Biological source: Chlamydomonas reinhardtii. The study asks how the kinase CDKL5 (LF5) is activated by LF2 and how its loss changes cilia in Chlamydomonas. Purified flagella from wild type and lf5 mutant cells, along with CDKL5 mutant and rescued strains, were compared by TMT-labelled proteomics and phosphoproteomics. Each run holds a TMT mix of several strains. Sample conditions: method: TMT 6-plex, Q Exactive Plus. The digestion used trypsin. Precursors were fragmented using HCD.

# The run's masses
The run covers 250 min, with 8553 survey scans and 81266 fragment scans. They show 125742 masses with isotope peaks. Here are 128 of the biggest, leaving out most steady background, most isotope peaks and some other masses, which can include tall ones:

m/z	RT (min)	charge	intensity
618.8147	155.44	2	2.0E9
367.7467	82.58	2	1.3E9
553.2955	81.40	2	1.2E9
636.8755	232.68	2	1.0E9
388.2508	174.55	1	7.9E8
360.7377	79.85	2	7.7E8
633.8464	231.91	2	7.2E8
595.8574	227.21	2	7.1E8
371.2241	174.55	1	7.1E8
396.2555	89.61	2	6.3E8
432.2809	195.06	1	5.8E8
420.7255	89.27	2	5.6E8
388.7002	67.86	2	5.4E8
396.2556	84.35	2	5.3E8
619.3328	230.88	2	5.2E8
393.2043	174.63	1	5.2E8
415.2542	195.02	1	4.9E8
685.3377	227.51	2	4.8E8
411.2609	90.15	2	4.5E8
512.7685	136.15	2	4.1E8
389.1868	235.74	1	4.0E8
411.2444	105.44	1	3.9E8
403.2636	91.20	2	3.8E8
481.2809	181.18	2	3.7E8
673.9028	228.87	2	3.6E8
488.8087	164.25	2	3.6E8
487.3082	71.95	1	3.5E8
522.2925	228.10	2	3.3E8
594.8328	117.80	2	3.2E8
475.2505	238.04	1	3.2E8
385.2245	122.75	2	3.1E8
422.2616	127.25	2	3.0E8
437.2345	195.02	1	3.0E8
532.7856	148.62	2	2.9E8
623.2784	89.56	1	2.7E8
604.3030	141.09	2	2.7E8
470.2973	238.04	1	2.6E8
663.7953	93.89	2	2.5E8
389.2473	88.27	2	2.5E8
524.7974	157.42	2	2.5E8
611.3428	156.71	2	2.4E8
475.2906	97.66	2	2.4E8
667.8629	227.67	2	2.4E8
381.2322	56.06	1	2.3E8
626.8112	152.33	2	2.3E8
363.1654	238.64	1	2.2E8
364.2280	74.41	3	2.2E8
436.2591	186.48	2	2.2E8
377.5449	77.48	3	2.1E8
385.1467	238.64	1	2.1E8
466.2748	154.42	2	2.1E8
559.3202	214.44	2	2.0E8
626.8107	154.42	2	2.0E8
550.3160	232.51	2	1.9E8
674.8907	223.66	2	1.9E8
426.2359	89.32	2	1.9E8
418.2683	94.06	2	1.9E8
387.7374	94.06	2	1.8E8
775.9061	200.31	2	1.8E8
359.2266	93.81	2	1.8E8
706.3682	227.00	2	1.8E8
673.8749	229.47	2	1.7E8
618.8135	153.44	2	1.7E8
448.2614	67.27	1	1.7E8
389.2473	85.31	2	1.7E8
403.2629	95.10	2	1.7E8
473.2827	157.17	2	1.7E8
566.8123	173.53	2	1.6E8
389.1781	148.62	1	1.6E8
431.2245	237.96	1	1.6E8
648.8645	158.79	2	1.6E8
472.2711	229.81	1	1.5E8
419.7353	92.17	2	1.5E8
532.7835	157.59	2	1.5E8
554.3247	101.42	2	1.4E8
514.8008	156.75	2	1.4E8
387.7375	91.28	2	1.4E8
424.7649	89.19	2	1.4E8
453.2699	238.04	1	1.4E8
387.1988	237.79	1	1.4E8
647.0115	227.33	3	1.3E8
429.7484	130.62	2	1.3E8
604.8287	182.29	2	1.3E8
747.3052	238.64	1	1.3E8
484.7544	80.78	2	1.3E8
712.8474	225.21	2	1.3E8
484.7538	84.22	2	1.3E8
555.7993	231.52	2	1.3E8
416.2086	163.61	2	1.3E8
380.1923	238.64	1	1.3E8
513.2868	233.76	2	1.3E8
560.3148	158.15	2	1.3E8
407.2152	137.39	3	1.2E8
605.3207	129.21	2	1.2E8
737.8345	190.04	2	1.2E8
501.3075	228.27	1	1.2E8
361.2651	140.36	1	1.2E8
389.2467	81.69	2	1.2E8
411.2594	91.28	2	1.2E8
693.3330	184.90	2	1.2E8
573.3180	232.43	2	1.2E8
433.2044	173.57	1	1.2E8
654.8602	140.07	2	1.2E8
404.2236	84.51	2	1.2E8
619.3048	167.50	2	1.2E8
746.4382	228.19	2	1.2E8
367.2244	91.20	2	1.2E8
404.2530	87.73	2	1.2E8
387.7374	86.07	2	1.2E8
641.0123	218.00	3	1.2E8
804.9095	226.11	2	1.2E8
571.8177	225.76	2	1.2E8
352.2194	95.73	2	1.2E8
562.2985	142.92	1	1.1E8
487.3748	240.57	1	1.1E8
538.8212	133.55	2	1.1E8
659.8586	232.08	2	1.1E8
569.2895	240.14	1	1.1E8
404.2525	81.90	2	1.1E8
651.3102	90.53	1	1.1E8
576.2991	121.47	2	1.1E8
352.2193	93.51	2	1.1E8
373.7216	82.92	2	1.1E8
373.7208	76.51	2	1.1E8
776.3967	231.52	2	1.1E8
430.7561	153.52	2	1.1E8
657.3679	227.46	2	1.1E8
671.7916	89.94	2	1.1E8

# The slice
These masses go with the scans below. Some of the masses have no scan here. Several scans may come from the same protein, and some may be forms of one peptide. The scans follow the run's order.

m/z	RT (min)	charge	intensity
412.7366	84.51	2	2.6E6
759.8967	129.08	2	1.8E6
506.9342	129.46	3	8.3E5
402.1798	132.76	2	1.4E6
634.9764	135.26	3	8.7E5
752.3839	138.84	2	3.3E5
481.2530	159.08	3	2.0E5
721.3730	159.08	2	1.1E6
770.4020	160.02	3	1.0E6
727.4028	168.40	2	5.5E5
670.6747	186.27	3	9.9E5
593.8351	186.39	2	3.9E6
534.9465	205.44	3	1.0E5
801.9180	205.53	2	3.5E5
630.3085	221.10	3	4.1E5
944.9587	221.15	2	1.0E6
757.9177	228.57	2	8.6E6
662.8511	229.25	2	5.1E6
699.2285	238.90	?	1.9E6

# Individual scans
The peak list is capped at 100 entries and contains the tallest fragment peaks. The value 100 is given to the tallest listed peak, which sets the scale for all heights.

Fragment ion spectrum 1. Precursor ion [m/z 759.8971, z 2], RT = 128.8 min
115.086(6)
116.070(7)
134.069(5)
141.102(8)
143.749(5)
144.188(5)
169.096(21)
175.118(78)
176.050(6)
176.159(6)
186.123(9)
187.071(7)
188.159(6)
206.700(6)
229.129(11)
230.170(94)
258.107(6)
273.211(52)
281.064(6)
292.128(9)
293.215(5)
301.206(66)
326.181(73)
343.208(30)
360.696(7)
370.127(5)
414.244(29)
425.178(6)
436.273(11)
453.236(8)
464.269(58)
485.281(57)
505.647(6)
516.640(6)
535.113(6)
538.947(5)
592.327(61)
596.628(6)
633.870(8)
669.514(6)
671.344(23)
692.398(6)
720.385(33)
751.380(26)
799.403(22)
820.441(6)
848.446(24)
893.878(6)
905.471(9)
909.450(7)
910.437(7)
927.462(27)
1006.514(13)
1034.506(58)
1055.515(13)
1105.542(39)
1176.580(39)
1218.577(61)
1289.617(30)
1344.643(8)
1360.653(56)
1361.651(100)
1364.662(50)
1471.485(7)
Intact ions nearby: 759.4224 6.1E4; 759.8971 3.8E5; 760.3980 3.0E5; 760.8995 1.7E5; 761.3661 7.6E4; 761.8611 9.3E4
Peptide: [TMT6plex]-AYQQQGEAAPAR
Probability: 0.99
Alternative assignments: -
Source protein: Uncharacterized protein (CHLRE_02g084150v5, A0A2K3E0P6)
Peak annotations: internal AP-CO (141.102), internal AP (169.096), y1+ (175.118), internal GE (187.071), y2-NH3+ (229.129), cleaved tag (230.170), internal GEA (258.107), a1+ (273.211), internal YQ (292.128), b1+ (301.206), y3-NH3+ (326.181), y3+ (343.208), y4+ (414.244), a2+ (436.273), b2+ (464.269), y5+ (485.281), b3+ (592.327), y7+ (671.344), b4+ (720.385), precursor-NH3++ (751.380), y8+ (799.403), b5+ (848.446), b6+ (905.471), y9-H2O+ (909.450), y9-NH3+ (910.437), y9+ (927.462), a7+ (1006.514), b7+ (1034.506), y10+ (1055.515), b8+ (1105.542), b9+ (1176.580), y11+ (1218.577)

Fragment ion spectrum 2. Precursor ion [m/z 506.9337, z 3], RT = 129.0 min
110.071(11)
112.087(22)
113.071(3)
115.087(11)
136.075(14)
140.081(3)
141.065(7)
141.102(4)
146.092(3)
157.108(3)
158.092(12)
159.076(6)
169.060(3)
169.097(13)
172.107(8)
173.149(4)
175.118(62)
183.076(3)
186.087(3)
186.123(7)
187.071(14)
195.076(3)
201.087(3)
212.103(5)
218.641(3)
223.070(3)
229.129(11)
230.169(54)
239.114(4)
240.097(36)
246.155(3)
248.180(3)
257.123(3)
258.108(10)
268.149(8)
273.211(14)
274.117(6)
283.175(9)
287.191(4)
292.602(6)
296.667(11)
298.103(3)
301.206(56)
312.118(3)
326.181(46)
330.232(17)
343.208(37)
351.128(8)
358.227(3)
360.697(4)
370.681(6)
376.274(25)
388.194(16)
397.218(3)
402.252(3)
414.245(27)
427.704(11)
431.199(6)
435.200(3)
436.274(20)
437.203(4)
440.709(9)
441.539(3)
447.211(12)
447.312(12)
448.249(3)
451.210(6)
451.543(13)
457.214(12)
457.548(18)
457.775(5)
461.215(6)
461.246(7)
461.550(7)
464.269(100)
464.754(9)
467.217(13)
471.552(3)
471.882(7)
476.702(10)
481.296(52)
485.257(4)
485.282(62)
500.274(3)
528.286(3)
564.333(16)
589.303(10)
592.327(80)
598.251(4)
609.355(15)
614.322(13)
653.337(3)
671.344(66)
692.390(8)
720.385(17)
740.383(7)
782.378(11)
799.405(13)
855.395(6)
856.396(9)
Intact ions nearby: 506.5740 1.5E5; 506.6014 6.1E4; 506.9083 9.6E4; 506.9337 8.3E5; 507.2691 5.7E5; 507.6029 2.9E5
The same neutral mass as scan 1, in a different charge state and at about the same time. Recurring here: that scan's b3+, b4+, y1+, y3+, y4+, y5+, y7+ and y8+.
Peptide: [TMT6plex]-AYQQQGEAAPAR
Probability: 0.99
Alternative assignments: -
Source protein: Uncharacterized protein (CHLRE_02g084150v5, A0A2K3E0P6)
Peak annotations: R-NH3 immonium (112.087), Y immonium (136.075), internal AP-CO (141.102), y1-H2O+ (157.108), y1-NH3+ (158.092), internal GE-CO (159.076), internal GE-H2O (169.060), internal AP (169.097), y3++ (172.107), y1+ (175.118), internal EA-H2O (183.076), internal QG (186.087), internal GE (187.071), internal EA (201.087), y2-NH3+ (229.129), cleaved tag (230.169), internal GEA-H2O (240.097), y2+ (246.155), internal QQ (257.123), internal GEA (258.108), a1+ (273.211), b1+ (301.206), y3-NH3+ (326.181), y3+ (343.208), y4-NH3+ (397.218), y4+ (414.245), a2+ (436.274), b2+ (464.269), y5+ (485.282), a3+ (564.333), b3+ (592.327), y6+ (614.322), y7-H2O+ (653.337), y7+ (671.344), a4+ (692.390), b4+ (720.385), y8-NH3+ (782.378), y8+ (799.405)

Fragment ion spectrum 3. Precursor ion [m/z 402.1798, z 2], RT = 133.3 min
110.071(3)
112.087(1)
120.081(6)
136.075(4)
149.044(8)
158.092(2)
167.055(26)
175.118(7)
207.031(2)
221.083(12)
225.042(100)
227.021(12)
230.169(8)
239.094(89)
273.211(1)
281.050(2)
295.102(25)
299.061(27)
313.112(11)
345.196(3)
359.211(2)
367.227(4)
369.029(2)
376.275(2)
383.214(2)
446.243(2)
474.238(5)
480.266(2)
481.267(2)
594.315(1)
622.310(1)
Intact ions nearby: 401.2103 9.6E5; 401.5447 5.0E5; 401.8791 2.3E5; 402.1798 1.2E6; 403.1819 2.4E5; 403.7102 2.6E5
Peptide: none found

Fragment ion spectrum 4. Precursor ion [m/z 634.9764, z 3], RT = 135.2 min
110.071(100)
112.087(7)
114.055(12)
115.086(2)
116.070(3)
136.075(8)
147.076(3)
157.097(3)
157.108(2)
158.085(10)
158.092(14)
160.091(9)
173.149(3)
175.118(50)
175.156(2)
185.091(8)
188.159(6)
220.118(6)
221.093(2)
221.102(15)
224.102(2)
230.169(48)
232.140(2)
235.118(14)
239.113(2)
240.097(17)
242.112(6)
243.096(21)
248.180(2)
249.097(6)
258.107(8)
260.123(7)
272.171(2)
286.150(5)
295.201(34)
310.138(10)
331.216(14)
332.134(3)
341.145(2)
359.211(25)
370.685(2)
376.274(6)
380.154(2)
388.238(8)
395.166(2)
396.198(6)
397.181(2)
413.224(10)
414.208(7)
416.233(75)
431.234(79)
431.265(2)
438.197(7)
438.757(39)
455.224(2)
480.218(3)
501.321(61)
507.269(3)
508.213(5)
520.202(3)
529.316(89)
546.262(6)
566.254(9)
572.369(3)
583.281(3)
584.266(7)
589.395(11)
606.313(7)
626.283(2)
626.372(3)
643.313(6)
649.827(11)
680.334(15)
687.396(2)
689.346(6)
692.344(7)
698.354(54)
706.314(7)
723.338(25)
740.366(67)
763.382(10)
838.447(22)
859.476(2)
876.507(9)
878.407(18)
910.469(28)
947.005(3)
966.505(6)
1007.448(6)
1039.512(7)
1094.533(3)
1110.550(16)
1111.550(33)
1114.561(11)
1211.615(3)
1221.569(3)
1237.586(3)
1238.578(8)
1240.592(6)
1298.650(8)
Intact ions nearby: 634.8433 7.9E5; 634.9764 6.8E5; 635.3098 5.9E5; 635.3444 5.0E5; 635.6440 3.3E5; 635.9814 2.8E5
Peptide: [Acetyl]-AEQHPSGYDTADK[TMT6plex]GR
Probability: 0.99
Alternative assignments: -
Source protein: Uncharacterized protein (CHLRE_11g475150v5, A8JFQ9)
Peak annotations: H immonium (110.071), R-NH3 immonium (112.087), b1+ (114.055), Y immonium (136.075), y1-H2O+ (157.108), y1-NH3+ (158.092), y1+ (175.118), internal PSG-H2O (224.102), cleaved tag (230.169), y2+ (232.140), internal PSG (242.112), b2+ (243.096), y3++ (295.201), internal EQH (395.166), y6++ (438.757), a4+ (480.218), b4+ (508.213), internal PSGYD (520.202), y3-NH3+ (572.369), y3+ (589.395), y9++ (606.313), y10++ (649.827), y4-NH3+ (687.396), y11-H2O++ (689.346), y11++ (698.354), y6-NH3+ (859.476), y6+ (876.507), y9+ (1211.615), y10+ (1298.650)
Another precursor seems to contribute: [TMT6plex]-EGIPPDQQR, charge 2, m/z 634.84; its peaks: b2+ (416.233), y3+ (431.234), b3+ (529.316), y4+ (546.262), b4+ (626.372), y5+ (643.313), y6+ (740.366), b6+ (838.447), y8+ (910.469), b7+ (966.505)

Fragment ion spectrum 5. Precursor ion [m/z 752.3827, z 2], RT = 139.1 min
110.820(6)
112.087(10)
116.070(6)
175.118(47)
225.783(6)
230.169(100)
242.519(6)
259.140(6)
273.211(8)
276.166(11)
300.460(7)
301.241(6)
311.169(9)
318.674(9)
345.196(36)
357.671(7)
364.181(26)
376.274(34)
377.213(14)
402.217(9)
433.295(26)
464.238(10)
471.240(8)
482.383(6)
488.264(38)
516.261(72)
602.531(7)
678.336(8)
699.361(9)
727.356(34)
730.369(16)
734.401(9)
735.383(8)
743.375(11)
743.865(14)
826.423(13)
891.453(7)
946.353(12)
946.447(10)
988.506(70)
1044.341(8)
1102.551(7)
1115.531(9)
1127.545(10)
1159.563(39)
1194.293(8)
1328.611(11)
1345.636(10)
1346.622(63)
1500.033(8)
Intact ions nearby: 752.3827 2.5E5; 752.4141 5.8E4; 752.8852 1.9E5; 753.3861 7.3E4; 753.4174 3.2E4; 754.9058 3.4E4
Peptide: [TMT6plex]-DGNPNVTAETTR
Probability: 0.99
Alternative assignments: -
Source protein: Phosphoenolpyruvate carboxylase 1 (Ppc1, P81831)
Peak annotations: R-NH3 immonium (112.087), y1+ (175.118), cleaved tag (230.169), y2-NH3+ (259.140), y2+ (276.166), internal PNV (311.169), b1+ (345.196), y3+ (377.213), b2+ (402.217), a3+ (488.264), b3+ (516.261), y6+ (678.336), a5+ (699.361), b5+ (727.356), precursor-H2O++ (743.375), precursor-NH3++ (743.865), b6+ (826.423), y8+ (891.453), y9+ (988.506), y10+ (1102.551), b9+ (1127.545), y11+ (1159.563)

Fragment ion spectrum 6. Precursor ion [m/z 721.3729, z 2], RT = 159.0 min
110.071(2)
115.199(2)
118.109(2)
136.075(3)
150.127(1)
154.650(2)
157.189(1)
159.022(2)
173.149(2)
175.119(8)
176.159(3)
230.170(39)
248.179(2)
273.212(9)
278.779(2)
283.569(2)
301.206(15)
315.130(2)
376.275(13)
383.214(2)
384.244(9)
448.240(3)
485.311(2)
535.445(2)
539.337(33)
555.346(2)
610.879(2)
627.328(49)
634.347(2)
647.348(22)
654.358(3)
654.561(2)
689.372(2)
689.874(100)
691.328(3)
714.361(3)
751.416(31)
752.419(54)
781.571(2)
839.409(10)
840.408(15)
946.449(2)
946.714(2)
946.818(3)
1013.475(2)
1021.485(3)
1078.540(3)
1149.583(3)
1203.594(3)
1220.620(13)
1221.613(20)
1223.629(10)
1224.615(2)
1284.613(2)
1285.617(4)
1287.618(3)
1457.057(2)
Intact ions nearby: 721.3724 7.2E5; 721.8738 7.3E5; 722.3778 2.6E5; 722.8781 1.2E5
Peptide: [TMT6plex]-AM[Oxidation]QDPDYK[TMT6plex]
Probability: 0.99
Alternative assignments: -
Source protein: STI1/HOP DP domain-containing protein (CHLRE_03g173350v5, A0A2K3DX75)
Peak annotations: Y immonium (136.075), cleaved tag (230.170), a1+ (273.212), b1+ (301.206), y1+ (376.275), b2-CH4SO+ (384.244), b2+ (448.240), y2+ (539.337), b4-CH4SO+ (627.328), y3+ (654.358), precursor-CH4SO++ (689.372), b4+ (691.328), y4+ (751.416), b6-CH4SO+ (839.409)

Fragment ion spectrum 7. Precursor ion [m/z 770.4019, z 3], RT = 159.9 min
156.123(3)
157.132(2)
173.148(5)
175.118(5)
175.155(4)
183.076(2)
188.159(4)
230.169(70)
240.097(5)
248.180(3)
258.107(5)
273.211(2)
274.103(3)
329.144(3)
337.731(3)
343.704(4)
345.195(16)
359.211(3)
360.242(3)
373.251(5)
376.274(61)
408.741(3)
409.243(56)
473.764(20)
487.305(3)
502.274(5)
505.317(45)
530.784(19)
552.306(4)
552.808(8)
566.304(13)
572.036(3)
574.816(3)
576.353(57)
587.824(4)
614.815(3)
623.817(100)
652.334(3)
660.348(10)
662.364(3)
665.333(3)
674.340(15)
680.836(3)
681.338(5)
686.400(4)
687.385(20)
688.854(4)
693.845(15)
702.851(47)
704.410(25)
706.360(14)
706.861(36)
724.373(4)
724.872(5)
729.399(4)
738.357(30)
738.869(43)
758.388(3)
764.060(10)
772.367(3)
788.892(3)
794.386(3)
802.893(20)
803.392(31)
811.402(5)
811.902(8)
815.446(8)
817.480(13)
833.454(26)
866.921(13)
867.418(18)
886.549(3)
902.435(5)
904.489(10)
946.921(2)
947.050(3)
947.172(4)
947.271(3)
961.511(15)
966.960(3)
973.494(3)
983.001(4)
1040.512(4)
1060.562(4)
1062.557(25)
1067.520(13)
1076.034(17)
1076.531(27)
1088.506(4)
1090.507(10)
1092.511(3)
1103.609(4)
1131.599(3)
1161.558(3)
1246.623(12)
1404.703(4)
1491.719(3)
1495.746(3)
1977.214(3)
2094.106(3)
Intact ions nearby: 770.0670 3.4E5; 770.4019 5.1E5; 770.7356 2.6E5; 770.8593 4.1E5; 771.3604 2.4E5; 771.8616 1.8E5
Peptide: [TMT6plex]-DK[TMT6plex]DEGGADTGAEQAEK[TMT6plex] selected as M+1
Probability: 0.99
Alternative assignments: -
Source protein: Uncharacterized protein (CHLRE_02g084150v5, A0A2K3E0P6)
Peak annotations: cleaved tag (230.169), internal EQ-H2O (240.097), internal EQ (258.107), internal DTG (274.103), internal AEQ (329.144), y4-H2O++ (343.704), b1+ (345.195), y1+ (376.274), b3++ (409.243), b4++ (473.764), y2-H2O+ (487.305), b5++ (502.274), y2+ (505.317), b6++ (530.784), b7++ (566.304), y3+ (576.353), b8-H2O++ (614.815), b8++ (623.817), b9-H2O++ (665.333), b9++ (674.340), y4-H2O+ (686.400), y4-NH3+ (687.385), b10-H2O++ (693.845), b10++ (702.851), y4+ (704.410), precursor-H2O+++ (764.060), b12++ (802.893), b12++ isotope (803.392), y5-H2O+ (815.446), b3+ (817.480), y5+ (833.454), b13++ (866.921), b13++ isotope (867.418), b14++ (902.435), y6+ (904.489), y7+ (961.511), b15++ (966.960), y15-H2O++ (973.494), b6+ (1060.562), y8+ (1062.557), a7+ (1103.609), b7+ (1131.599), b8+ (1246.623), b10+ (1404.703), y13+ (1491.719)

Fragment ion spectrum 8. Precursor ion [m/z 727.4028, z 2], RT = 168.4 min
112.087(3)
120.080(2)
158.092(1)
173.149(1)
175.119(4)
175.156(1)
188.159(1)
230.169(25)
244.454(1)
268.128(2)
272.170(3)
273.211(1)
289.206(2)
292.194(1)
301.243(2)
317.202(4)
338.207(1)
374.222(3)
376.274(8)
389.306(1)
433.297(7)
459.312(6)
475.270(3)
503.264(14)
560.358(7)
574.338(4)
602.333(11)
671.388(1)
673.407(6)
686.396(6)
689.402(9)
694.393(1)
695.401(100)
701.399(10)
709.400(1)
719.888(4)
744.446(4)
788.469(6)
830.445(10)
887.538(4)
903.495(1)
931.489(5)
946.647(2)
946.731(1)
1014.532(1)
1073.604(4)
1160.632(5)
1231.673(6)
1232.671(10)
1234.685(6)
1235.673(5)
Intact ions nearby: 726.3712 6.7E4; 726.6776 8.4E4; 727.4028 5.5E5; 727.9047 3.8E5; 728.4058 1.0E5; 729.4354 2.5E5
Peptide: [TMT6plex]-SGEVVETM[Oxidation]K[TMT6plex]
Probability: 0.95
Alternative assignments: -
Source protein: Uncharacterized protein (CHLRE_11g475150v5, A8JFQ9)
Peak annotations: cleaved tag (230.169), a1+ (289.206), b1+ (317.202), b2+ (374.222), y1+ (376.274), y2-CH4SO+ (459.312), a3+ (475.270), b3+ (503.264), y3-CH4SO+ (560.358), a4+ (574.338), b4+ (602.333), a5+ (673.407), y4-CH4SO+ (689.402), precursor-CH4SO++ (695.401), b5+ (701.399), y5-CH4SO+ (788.469), b6+ (830.445), y6-CH4SO+ (887.538), a7+ (903.495), b7+ (931.489), b8-CH4SO+ (1014.532), y8-CH4SO+ (1073.604)

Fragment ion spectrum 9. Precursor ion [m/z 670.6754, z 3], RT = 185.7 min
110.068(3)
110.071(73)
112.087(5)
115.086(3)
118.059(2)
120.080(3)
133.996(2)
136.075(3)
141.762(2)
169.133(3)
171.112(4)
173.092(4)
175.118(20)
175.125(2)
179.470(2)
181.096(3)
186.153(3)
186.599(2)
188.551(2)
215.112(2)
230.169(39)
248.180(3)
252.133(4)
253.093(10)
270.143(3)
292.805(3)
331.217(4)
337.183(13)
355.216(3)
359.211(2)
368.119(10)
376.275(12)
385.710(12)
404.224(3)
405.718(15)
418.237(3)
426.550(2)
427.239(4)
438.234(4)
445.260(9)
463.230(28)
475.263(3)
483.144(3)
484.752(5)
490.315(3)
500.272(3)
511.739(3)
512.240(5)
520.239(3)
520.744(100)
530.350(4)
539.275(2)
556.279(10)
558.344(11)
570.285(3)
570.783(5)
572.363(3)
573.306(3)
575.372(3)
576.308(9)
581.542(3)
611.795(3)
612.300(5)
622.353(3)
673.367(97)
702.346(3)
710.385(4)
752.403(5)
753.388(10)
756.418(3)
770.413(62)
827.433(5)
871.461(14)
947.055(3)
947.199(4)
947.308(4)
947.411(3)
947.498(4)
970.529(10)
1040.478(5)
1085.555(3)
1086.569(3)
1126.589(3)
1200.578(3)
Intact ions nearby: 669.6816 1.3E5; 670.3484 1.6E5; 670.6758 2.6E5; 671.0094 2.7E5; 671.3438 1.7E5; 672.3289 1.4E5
Peptide: [TMT6plex]-TGGLDHDDVTPPTAATGR
Probability: 0.99
Alternative assignments: -
Source protein: Uncharacterized protein (CHLRE_02g084150v5, A0A2K3E0P6)
Peak annotations: H immonium (110.071), R-NH3 immonium (112.087), internal GL (171.112), internal TA (173.092), y1+ (175.118), y2-NH3+ (215.112), cleaved tag (230.169), internal PTA-H2O (252.133), internal DH (253.093), internal PTA (270.143), b1+ (331.217), y7++ (337.183), internal DHD (368.119), y8++ (385.710), y4+ (404.224), b6++ (405.718), internal PPTAA (438.234), b3+ (445.260), b7++ (463.230), y5+ (475.263), internal DHDD (483.144), b8-H2O++ (511.739), b8++ (520.744), a4+ (530.350), b4+ (558.344), y6+ (576.308), b10-H2O++ (611.795), b5+ (673.367), y8-H2O+ (752.403), y8-NH3+ (753.388), y8+ (770.413), y9+ (871.461), y10+ (970.529), b8+ (1040.478), y11+ (1085.555), y12+ (1200.578)

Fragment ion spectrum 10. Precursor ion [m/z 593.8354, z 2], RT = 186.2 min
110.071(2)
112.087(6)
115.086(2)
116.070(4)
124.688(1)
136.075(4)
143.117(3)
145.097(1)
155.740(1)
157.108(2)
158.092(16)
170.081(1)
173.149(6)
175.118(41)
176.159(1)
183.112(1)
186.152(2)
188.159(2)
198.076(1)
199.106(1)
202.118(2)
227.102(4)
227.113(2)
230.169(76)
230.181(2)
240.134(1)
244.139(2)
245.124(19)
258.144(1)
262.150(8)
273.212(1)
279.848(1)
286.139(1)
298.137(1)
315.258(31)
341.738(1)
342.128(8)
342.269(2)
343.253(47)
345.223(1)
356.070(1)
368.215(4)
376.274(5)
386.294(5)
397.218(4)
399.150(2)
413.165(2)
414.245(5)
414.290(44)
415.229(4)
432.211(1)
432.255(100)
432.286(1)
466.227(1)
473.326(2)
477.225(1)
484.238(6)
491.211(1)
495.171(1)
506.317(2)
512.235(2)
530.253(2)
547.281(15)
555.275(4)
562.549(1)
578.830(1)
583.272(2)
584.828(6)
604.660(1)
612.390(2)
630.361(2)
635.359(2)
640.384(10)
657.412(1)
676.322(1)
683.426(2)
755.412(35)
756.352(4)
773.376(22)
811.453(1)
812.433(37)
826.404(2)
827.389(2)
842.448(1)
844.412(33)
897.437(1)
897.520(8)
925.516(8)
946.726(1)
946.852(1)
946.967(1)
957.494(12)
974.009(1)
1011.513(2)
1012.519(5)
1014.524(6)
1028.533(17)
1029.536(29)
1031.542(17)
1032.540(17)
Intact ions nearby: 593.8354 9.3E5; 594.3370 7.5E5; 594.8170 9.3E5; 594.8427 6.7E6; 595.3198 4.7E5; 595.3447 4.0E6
Peptide: [TMT6plex]-IAPEDGISR
Probability: 0.99
Alternative assignments: -
Source protein: Uncharacterized protein (CHLRE_02g084150v5, A0A2K3E0P6)
Peak annotations: R-NH3 immonium (112.087), y1-H2O+ (157.108), y1-NH3+ (158.092), y1+ (175.118), internal PE-CO (199.106), internal PE (227.102), cleaved tag (230.169), internal GIS-H2O (240.134), y2-H2O+ (244.139), y2-NH3+ (245.124), internal GIS (258.144), y2+ (262.150), internal DGI (286.139), internal APE (298.137), a1+ (315.258), internal PED (342.128), b1+ (343.253), a2+ (386.294), internal PEDG (399.150), internal APED (413.165), y4-H2O+ (414.245), b2+ (414.290), y4-NH3+ (415.229), y4+ (432.255), internal PEDGI (512.235), y5-NH3+ (530.253), y5+ (547.281), precursor-H2O++ (584.828), a4+ (612.390), b4+ (640.384), y6+ (676.322), b5+ (755.412), y7-NH3+ (756.352), y7+ (773.376), b6+ (812.433), y8-H2O+ (826.404), y8-NH3+ (827.389), y8+ (844.412), a7+ (897.520), b7+ (925.516)

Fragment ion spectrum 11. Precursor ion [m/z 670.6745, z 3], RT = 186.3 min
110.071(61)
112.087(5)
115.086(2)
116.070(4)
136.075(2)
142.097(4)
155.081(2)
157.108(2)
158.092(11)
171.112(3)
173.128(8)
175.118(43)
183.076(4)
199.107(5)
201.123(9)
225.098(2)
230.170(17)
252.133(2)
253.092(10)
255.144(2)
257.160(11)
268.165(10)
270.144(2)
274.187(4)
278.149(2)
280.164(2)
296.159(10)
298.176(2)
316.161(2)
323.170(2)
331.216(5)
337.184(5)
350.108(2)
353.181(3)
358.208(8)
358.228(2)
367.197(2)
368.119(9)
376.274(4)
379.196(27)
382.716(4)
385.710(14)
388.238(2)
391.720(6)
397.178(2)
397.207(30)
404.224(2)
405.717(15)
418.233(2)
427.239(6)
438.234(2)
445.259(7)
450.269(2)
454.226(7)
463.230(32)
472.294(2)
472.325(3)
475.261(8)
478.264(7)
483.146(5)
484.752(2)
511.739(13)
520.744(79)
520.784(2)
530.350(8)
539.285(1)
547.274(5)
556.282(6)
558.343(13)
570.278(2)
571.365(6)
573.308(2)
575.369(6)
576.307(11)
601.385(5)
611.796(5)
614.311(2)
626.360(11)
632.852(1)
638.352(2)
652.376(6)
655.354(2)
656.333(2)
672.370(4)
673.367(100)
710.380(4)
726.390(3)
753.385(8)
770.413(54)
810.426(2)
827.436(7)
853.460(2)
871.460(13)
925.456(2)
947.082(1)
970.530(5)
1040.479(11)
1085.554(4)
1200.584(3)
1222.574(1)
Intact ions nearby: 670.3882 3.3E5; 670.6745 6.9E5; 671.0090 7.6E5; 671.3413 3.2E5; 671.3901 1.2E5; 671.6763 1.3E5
Same precursor as scan 9. The peaks in common include scan 9's y6+, y7++, y8+, y8++, y9+, y10+, y11+ and y12+.
Peptide: [TMT6plex]-TGGLDHDDVTPPTAATGR
Probability: 0.99
Alternative assignments: -
Source protein: Uncharacterized protein (CHLRE_02g084150v5, A0A2K3E0P6)
Peak annotations: H immonium (110.071), R-NH3 immonium (112.087), y1-H2O+ (157.108), y1-NH3+ (158.092), internal GL (171.112), internal VT-CO (173.128), y1+ (175.118), internal TP (199.107), internal VT (201.123), internal DH-CO (225.098), cleaved tag (230.170), internal PTA-H2O (252.133), internal DH (253.092), internal PTA (270.144), internal TPP-H2O (278.149), internal VTP-H2O (280.164), internal TPP (296.159), internal VTP (298.176), y3-NH3+ (316.161), b1+ (331.216), y7++ (337.184), internal PPTA (367.197), internal DHD (368.119), y8++ (385.710), b2+ (388.238), internal TPPT (397.207), y4+ (404.224), b6++ (405.717), internal PPTAA (438.234), b3+ (445.259), b7-H2O++ (454.226), b7++ (463.230), y5+ (475.261), internal DHDD (483.146), b8-H2O++ (511.739), b8++ (520.744), a4+ (530.350), internal PPTAAT (539.285), b4+ (558.343), b9++ (570.278), y6+ (576.307), b10-H2O++ (611.796), b5-H2O+ (655.354), y7-NH3+ (656.333), b5+ (673.367), y8-NH3+ (753.385), y8+ (770.413), b6+ (810.426), y9+ (871.460), b7+ (925.456), y10+ (970.530), b8+ (1040.479), y11+ (1085.554), y12+ (1200.584)

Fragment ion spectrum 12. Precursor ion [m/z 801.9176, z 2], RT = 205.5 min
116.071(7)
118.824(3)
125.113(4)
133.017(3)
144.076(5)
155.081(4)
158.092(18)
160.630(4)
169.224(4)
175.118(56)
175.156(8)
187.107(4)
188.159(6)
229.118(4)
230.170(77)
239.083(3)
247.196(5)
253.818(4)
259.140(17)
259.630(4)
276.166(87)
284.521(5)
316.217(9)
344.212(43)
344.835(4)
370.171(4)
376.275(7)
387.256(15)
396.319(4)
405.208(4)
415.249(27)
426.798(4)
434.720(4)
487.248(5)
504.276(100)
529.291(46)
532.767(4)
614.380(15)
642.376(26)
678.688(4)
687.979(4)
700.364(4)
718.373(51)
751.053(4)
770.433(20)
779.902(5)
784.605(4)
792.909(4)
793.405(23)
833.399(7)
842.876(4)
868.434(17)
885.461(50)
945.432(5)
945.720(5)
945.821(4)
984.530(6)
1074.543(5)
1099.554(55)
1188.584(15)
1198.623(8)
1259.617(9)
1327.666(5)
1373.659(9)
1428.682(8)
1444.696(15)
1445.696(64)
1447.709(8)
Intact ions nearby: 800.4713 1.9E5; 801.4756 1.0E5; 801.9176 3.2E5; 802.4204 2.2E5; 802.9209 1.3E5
Peptide: [TMT6plex]-NANLQDVDVETR
Probability: 0.99
Alternative assignments: -
Source protein: Uncharacterized protein (CHLRE_16g659950v5, A8J8M5)
Peak annotations: y1-NH3+ (158.092), y1+ (175.118), internal VE (229.118), cleaved tag (230.170), y2-NH3+ (259.140), y2+ (276.166), a1+ (316.217), b1+ (344.212), a2+ (387.256), y3+ (405.208), b2+ (415.249), y4-NH3+ (487.248), y4+ (504.276), b3+ (529.291), a4+ (614.380), b4+ (642.376), y6-H2O+ (700.364), y6+ (718.373), b5+ (770.433), precursor-H2O++ (792.909), precursor-NH3++ (793.405), y7+ (833.399), b6-NH3+ (868.434), b6+ (885.461), b7+ (984.530), y9+ (1074.543), b8+ (1099.554), y10+ (1188.584), b9+ (1198.623), y11+ (1259.617), b10+ (1327.666)

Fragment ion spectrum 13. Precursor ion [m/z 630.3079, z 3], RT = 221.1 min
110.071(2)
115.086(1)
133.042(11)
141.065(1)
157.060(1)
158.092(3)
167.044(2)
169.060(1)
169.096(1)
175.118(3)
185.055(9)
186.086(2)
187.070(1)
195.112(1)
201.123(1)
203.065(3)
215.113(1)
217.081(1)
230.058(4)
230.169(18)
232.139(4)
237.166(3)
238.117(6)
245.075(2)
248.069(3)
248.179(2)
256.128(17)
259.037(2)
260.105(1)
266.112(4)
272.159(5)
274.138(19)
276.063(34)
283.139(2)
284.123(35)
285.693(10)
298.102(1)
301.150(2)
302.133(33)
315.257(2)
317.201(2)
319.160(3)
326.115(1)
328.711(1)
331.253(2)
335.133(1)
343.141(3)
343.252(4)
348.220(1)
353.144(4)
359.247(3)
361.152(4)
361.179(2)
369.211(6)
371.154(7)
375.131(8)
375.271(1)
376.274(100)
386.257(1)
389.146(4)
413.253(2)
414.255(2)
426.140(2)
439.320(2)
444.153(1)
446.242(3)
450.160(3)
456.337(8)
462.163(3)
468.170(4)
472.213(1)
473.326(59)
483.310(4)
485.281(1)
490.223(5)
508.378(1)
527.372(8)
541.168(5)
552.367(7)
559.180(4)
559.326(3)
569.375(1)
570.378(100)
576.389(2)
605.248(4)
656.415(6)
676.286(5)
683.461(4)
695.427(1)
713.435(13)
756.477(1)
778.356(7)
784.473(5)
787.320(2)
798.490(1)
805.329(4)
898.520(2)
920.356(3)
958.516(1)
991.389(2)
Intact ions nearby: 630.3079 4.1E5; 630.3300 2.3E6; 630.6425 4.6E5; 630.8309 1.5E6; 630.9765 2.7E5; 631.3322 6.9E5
Peptide: [TMT6plex]-LLAEGANADEADEEGR
Probability: 0.90
Alternative assignments: -
Source protein: STI1/HOP DP domain-containing protein (CHLRE_03g173350v5, A0A2K3DX75)
Peak annotations: y1-NH3+ (158.092), y1+ (175.118), y2-NH3+ (215.113), cleaved tag (230.169), y2+ (232.139), a1+ (315.257), b1+ (343.252), y3+ (361.179), b2+ (456.337), y4-H2O+ (472.213), y4+ (490.223), b3+ (527.372), y5+ (605.248), b4+ (656.415), y6+ (676.286), b5-H2O+ (695.427), b5+ (713.435), a6+ (756.477), b6+ (784.473), y7-H2O+ (787.320), y7+ (805.329), b7+ (898.520), y8+ (920.356), y9+ (991.389)

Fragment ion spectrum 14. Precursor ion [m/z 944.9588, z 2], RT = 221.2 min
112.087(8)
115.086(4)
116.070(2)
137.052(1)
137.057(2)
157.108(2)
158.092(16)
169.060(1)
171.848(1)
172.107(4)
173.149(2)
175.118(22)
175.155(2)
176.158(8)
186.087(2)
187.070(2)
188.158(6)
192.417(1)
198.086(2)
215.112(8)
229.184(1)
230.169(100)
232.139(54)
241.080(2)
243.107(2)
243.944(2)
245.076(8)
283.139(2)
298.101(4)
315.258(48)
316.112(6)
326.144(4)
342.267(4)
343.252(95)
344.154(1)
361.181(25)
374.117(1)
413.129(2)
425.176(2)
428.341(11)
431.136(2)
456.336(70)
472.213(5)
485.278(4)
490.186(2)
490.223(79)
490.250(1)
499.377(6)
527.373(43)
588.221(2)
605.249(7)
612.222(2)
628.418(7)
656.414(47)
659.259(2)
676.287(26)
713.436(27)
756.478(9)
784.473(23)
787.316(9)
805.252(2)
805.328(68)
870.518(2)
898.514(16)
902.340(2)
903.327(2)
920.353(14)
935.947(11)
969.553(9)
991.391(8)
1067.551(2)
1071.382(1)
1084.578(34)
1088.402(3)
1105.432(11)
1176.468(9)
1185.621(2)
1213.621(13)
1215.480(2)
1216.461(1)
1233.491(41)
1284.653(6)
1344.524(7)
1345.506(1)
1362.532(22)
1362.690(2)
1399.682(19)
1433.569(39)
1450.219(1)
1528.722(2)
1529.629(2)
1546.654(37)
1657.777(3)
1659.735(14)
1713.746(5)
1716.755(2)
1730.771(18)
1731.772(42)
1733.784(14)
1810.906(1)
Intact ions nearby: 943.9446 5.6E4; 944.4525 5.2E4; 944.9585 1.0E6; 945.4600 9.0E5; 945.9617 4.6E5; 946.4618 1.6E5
The same neutral mass as scan 13, in a different charge state and at about the same time. Recurring here: that scan's y2+, y3+, y4+, y5+, y6+, y7+, y8+ and y9+.
Peptide: [TMT6plex]-LLAEGANADEADEEGR
Probability: 0.99
Alternative assignments: -
Source protein: STI1/HOP DP domain-containing protein (CHLRE_03g173350v5, A0A2K3DX75)
Peak annotations: R-NH3 immonium (112.087), y1-H2O+ (157.108), y1-NH3+ (158.092), internal EG-H2O (169.060), y1+ (175.118), internal AN (186.087), internal EG (187.070), y2-NH3+ (215.112), cleaved tag (230.169), y2+ (232.139), internal GAN (243.107), internal DE (245.076), internal ADE-H2O (298.101), a1+ (315.258), internal ADE (316.112), b1+ (343.252), y3-NH3+ (344.154), y3+ (361.181), internal DEE (374.117), a2+ (428.341), internal DEAD (431.136), b2+ (456.336), y4-H2O+ (472.213), y4+ (490.223), a3+ (499.377), b3+ (527.373), y5-NH3+ (588.221), y5+ (605.249), a4+ (628.418), b4+ (656.414), y6-NH3+ (659.259), y6+ (676.287), b5+ (713.436), a6+ (756.478), b6+ (784.473), y7-H2O+ (787.316), y7+ (805.328), a7+ (870.518), b7+ (898.514), y8-H2O+ (902.340), y8-NH3+ (903.327), y8+ (920.353), precursor-H2O++ (935.947), b8+ (969.553), y9+ (991.391), b9-NH3+ (1067.551), b9+ (1084.578), y10-NH3+ (1088.402), y10+ (1105.432), y11+ (1176.468), a10+ (1185.621), b10+ (1213.621), y12-H2O+ (1215.480), y12-NH3+ (1216.461), y12+ (1233.491), b11+ (1284.653), y13-H2O+ (1344.524), y13-NH3+ (1345.506), y13+ (1362.532), b12+ (1399.682), y14+ (1433.569), b13+ (1528.722), y15-NH3+ (1529.629), y15+ (1546.654), b14+ (1657.777)

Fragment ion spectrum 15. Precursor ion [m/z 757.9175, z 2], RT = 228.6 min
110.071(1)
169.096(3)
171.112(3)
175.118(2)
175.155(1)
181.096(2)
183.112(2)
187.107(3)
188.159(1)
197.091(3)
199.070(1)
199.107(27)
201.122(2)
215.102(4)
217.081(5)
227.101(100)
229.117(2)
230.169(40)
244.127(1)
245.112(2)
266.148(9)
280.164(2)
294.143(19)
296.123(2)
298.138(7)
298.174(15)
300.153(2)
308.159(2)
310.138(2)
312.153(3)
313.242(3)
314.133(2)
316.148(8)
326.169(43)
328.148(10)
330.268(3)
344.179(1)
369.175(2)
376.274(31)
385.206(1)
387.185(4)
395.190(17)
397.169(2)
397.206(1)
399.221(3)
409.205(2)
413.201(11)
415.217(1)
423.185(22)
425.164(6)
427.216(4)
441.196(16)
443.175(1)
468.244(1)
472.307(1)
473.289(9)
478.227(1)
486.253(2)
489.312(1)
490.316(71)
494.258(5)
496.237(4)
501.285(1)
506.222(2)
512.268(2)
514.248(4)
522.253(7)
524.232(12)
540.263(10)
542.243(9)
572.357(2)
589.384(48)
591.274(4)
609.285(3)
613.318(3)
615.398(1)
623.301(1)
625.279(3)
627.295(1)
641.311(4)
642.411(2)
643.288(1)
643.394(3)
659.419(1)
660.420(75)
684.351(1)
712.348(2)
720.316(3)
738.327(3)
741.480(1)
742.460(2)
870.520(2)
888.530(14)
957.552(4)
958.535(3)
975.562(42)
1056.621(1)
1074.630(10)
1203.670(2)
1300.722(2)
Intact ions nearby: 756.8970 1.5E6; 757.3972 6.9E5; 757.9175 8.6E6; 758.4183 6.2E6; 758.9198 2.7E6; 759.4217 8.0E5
Peptide: [Acetyl]-ATPEVSEVAVNK[TMT6plex]
Probability: 0.99
Alternative assignments: -
Source protein: S-formylglutathione hydrolase (CHLRE_03g158800v5, A0A2K3DW83)
Peak annotations: internal VA (171.112), internal TP-H2O (181.096), a2+ (187.107), b2-H2O+ (197.091), internal SE-H2O (199.070), internal TP (199.107), internal EV-CO (201.122), b2+ (215.102), internal SE (217.081), internal PE (227.101), internal EV (229.117), cleaved tag (230.169), b3-H2O+ (294.143), internal EVS-H2O (298.138), internal EVA (300.153), internal PEV-H2O (308.159), internal TPE-H2O (310.138), b3+ (312.153), internal EVS (316.148), internal PEV (326.169), internal TPE (328.148), y1+ (376.274), internal SEVA (387.185), internal EVAV (399.221), a4+ (413.201), internal VSEV (415.217), b4-H2O+ (423.185), internal TPEV (427.216), b4+ (441.196), y2-H2O+ (472.307), y2-NH3+ (473.289), y2+ (490.316), a5+ (512.268), b5-H2O+ (522.253), b5+ (540.263), internal PEVSE (542.243), y3-NH3+ (572.357), y3+ (589.384), b6-H2O+ (609.285), b6+ (627.295), internal PEVSEV (641.311), y4-H2O+ (642.411), y4-NH3+ (643.394), y4+ (660.420), b7-H2O+ (738.327), y5-NH3+ (742.460), y6-H2O+ (870.520), y6+ (888.530), y7-H2O+ (957.552), y7-NH3+ (958.535), y7+ (975.562), y8-H2O+ (1056.621), y8+ (1074.630), y9+ (1203.670), y10+ (1300.722)

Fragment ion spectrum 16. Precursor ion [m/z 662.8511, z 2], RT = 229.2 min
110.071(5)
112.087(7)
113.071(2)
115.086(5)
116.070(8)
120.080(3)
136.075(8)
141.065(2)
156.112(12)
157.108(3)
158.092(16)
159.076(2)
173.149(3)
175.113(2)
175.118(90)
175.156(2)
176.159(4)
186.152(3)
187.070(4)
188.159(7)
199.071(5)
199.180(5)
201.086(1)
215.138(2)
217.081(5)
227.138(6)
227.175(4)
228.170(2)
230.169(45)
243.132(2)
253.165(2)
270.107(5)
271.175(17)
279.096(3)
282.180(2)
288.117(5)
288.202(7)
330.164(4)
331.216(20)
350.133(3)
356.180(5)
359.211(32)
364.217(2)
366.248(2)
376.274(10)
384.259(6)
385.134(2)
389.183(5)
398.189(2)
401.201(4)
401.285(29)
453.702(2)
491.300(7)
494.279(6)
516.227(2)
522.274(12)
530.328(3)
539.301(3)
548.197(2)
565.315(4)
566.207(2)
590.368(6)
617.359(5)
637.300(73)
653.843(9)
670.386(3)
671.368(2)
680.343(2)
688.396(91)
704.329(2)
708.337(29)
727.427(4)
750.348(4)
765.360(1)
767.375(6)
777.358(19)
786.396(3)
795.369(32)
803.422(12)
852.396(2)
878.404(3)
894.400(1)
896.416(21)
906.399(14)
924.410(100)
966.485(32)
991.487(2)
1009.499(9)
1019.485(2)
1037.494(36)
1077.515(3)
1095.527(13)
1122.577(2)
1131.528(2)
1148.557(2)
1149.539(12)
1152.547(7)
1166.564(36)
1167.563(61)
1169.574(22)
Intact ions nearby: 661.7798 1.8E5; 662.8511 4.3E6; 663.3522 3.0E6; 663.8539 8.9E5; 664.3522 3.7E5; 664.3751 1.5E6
Peptide: [TMT6plex]-EYDASELLR
Probability: 0.99
Alternative assignments: -
Source protein: S-formylglutathione hydrolase (CHLRE_03g158800v5, A0A2K3DW83)
Peak annotations: R-NH3 immonium (112.087), Y immonium (136.075), internal AS-H2O (141.065), y1-H2O+ (157.108), y1-NH3+ (158.092), internal AS (159.076), y1+ (175.118), internal DA (187.070), internal SE-H2O (199.071), internal LL-CO (199.180), internal EL-CO (215.138), internal SE (217.081), internal LL (227.175), cleaved tag (230.169), internal EL (243.132), internal ASE-H2O (270.107), y2-NH3+ (271.175), internal YD (279.096), internal ASE (288.117), y2+ (288.202), internal SEL (330.164), a1+ (331.216), internal YDA (350.133), b1+ (359.211), y3-NH3+ (384.259), internal ASEL (401.201), y3+ (401.285), a2+ (494.279), b2+ (522.274), y4+ (530.328), y5+ (617.359), b3+ (637.300), precursor-H2O++ (653.843), y6-H2O+ (670.386), y6-NH3+ (671.368), a4+ (680.343), y6+ (688.396), b4+ (708.337), a5+ (767.375), b5-H2O+ (777.358), y7-NH3+ (786.396), b5+ (795.369), y7+ (803.422), a6+ (896.416), b6-H2O+ (906.399), b6+ (924.410), y8+ (966.485), a7+ (1009.499), b7-H2O+ (1019.485), b7+ (1037.494)

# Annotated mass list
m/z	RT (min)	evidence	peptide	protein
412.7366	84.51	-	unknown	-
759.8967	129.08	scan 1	[TMT6plex]-AYQQQGEAAPAR	Uncharacterized protein (A0A2K3E0P6)
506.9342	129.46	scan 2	[TMT6plex]-AYQQQGEAAPAR	Uncharacterized protein (A0A2K3E0P6)
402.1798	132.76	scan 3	unknown	-
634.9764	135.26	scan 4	[Acetyl]-AEQHPSGYDTADK[TMT6plex]GR	Uncharacterized protein (A8JFQ9)
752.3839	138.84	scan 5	[TMT6plex]-DGNPNVTAETTR	Ppc1
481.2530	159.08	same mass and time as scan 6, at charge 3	[TMT6plex]-AM[Oxidation]QDPDYK[TMT6plex]	STI1/HOP DP domain-containing protein (A0A2K3DX75)
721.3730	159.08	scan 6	[TMT6plex]-AM[Oxidation]QDPDYK[TMT6plex]	STI1/HOP DP domain-containing protein (A0A2K3DX75)
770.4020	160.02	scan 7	[TMT6plex]-DK[TMT6plex]DEGGADTGAEQAEK[TMT6plex] selected as M+1	Uncharacterized protein (A0A2K3E0P6)
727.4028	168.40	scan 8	[TMT6plex]-SGEVVETM[Oxidation]K[TMT6plex]	Uncharacterized protein (A8JFQ9)
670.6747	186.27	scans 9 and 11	[TMT6plex]-TGGLDHDDVTPPTAATGR	Uncharacterized protein (A0A2K3E0P6)
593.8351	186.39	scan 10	[TMT6plex]-IAPEDGISR	Uncharacterized protein (A0A2K3E0P6)
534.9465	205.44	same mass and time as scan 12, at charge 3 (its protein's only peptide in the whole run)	[TMT6plex]-NANLQDVDVETR	Uncharacterized protein (A8J8M5) (rests on one peptide)
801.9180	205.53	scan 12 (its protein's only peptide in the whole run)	[TMT6plex]-NANLQDVDVETR	Uncharacterized protein (A8J8M5) (rests on one peptide)
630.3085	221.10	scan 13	[TMT6plex]-LLAEGANADEADEEGR	STI1/HOP DP domain-containing protein (A0A2K3DX75)
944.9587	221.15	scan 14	[TMT6plex]-LLAEGANADEADEEGR	STI1/HOP DP domain-containing protein (A0A2K3DX75)
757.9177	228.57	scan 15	[Acetyl]-ATPEVSEVAVNK[TMT6plex]	S-formylglutathione hydrolase (A0A2K3DW83)
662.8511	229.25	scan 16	[TMT6plex]-EYDASELLR	S-formylglutathione hydrolase (A0A2K3DW83)
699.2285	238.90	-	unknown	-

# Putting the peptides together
- Scans 1, 2, 7, 9, 10 and 11: 4 peptides of Uncharacterized protein (CHLRE_02g084150v5, A0A2K3E0P6). These scans cover residues 1364-1375, 1545-1560, 1853-1870 and 2792-2800 of its 3306 residues.
- Scans 4 and 8: 2 peptides of Uncharacterized protein (CHLRE_11g475150v5, A8JFQ9). These scans cover residues 2-16 and 92-100 of its 361 residues.
- Scans 6, 13 and 14: 2 peptides of STI1/HOP DP domain-containing protein (CHLRE_03g173350v5, A0A2K3DX75). These scans cover residues 161-168 and 261-276 of its 373 residues.
- Scans 15 and 16: 2 peptides of S-formylglutathione hydrolase (CHLRE_03g158800v5, A0A2K3DW83). These scans cover residues 2-13 and 212-220 of its 294 residues.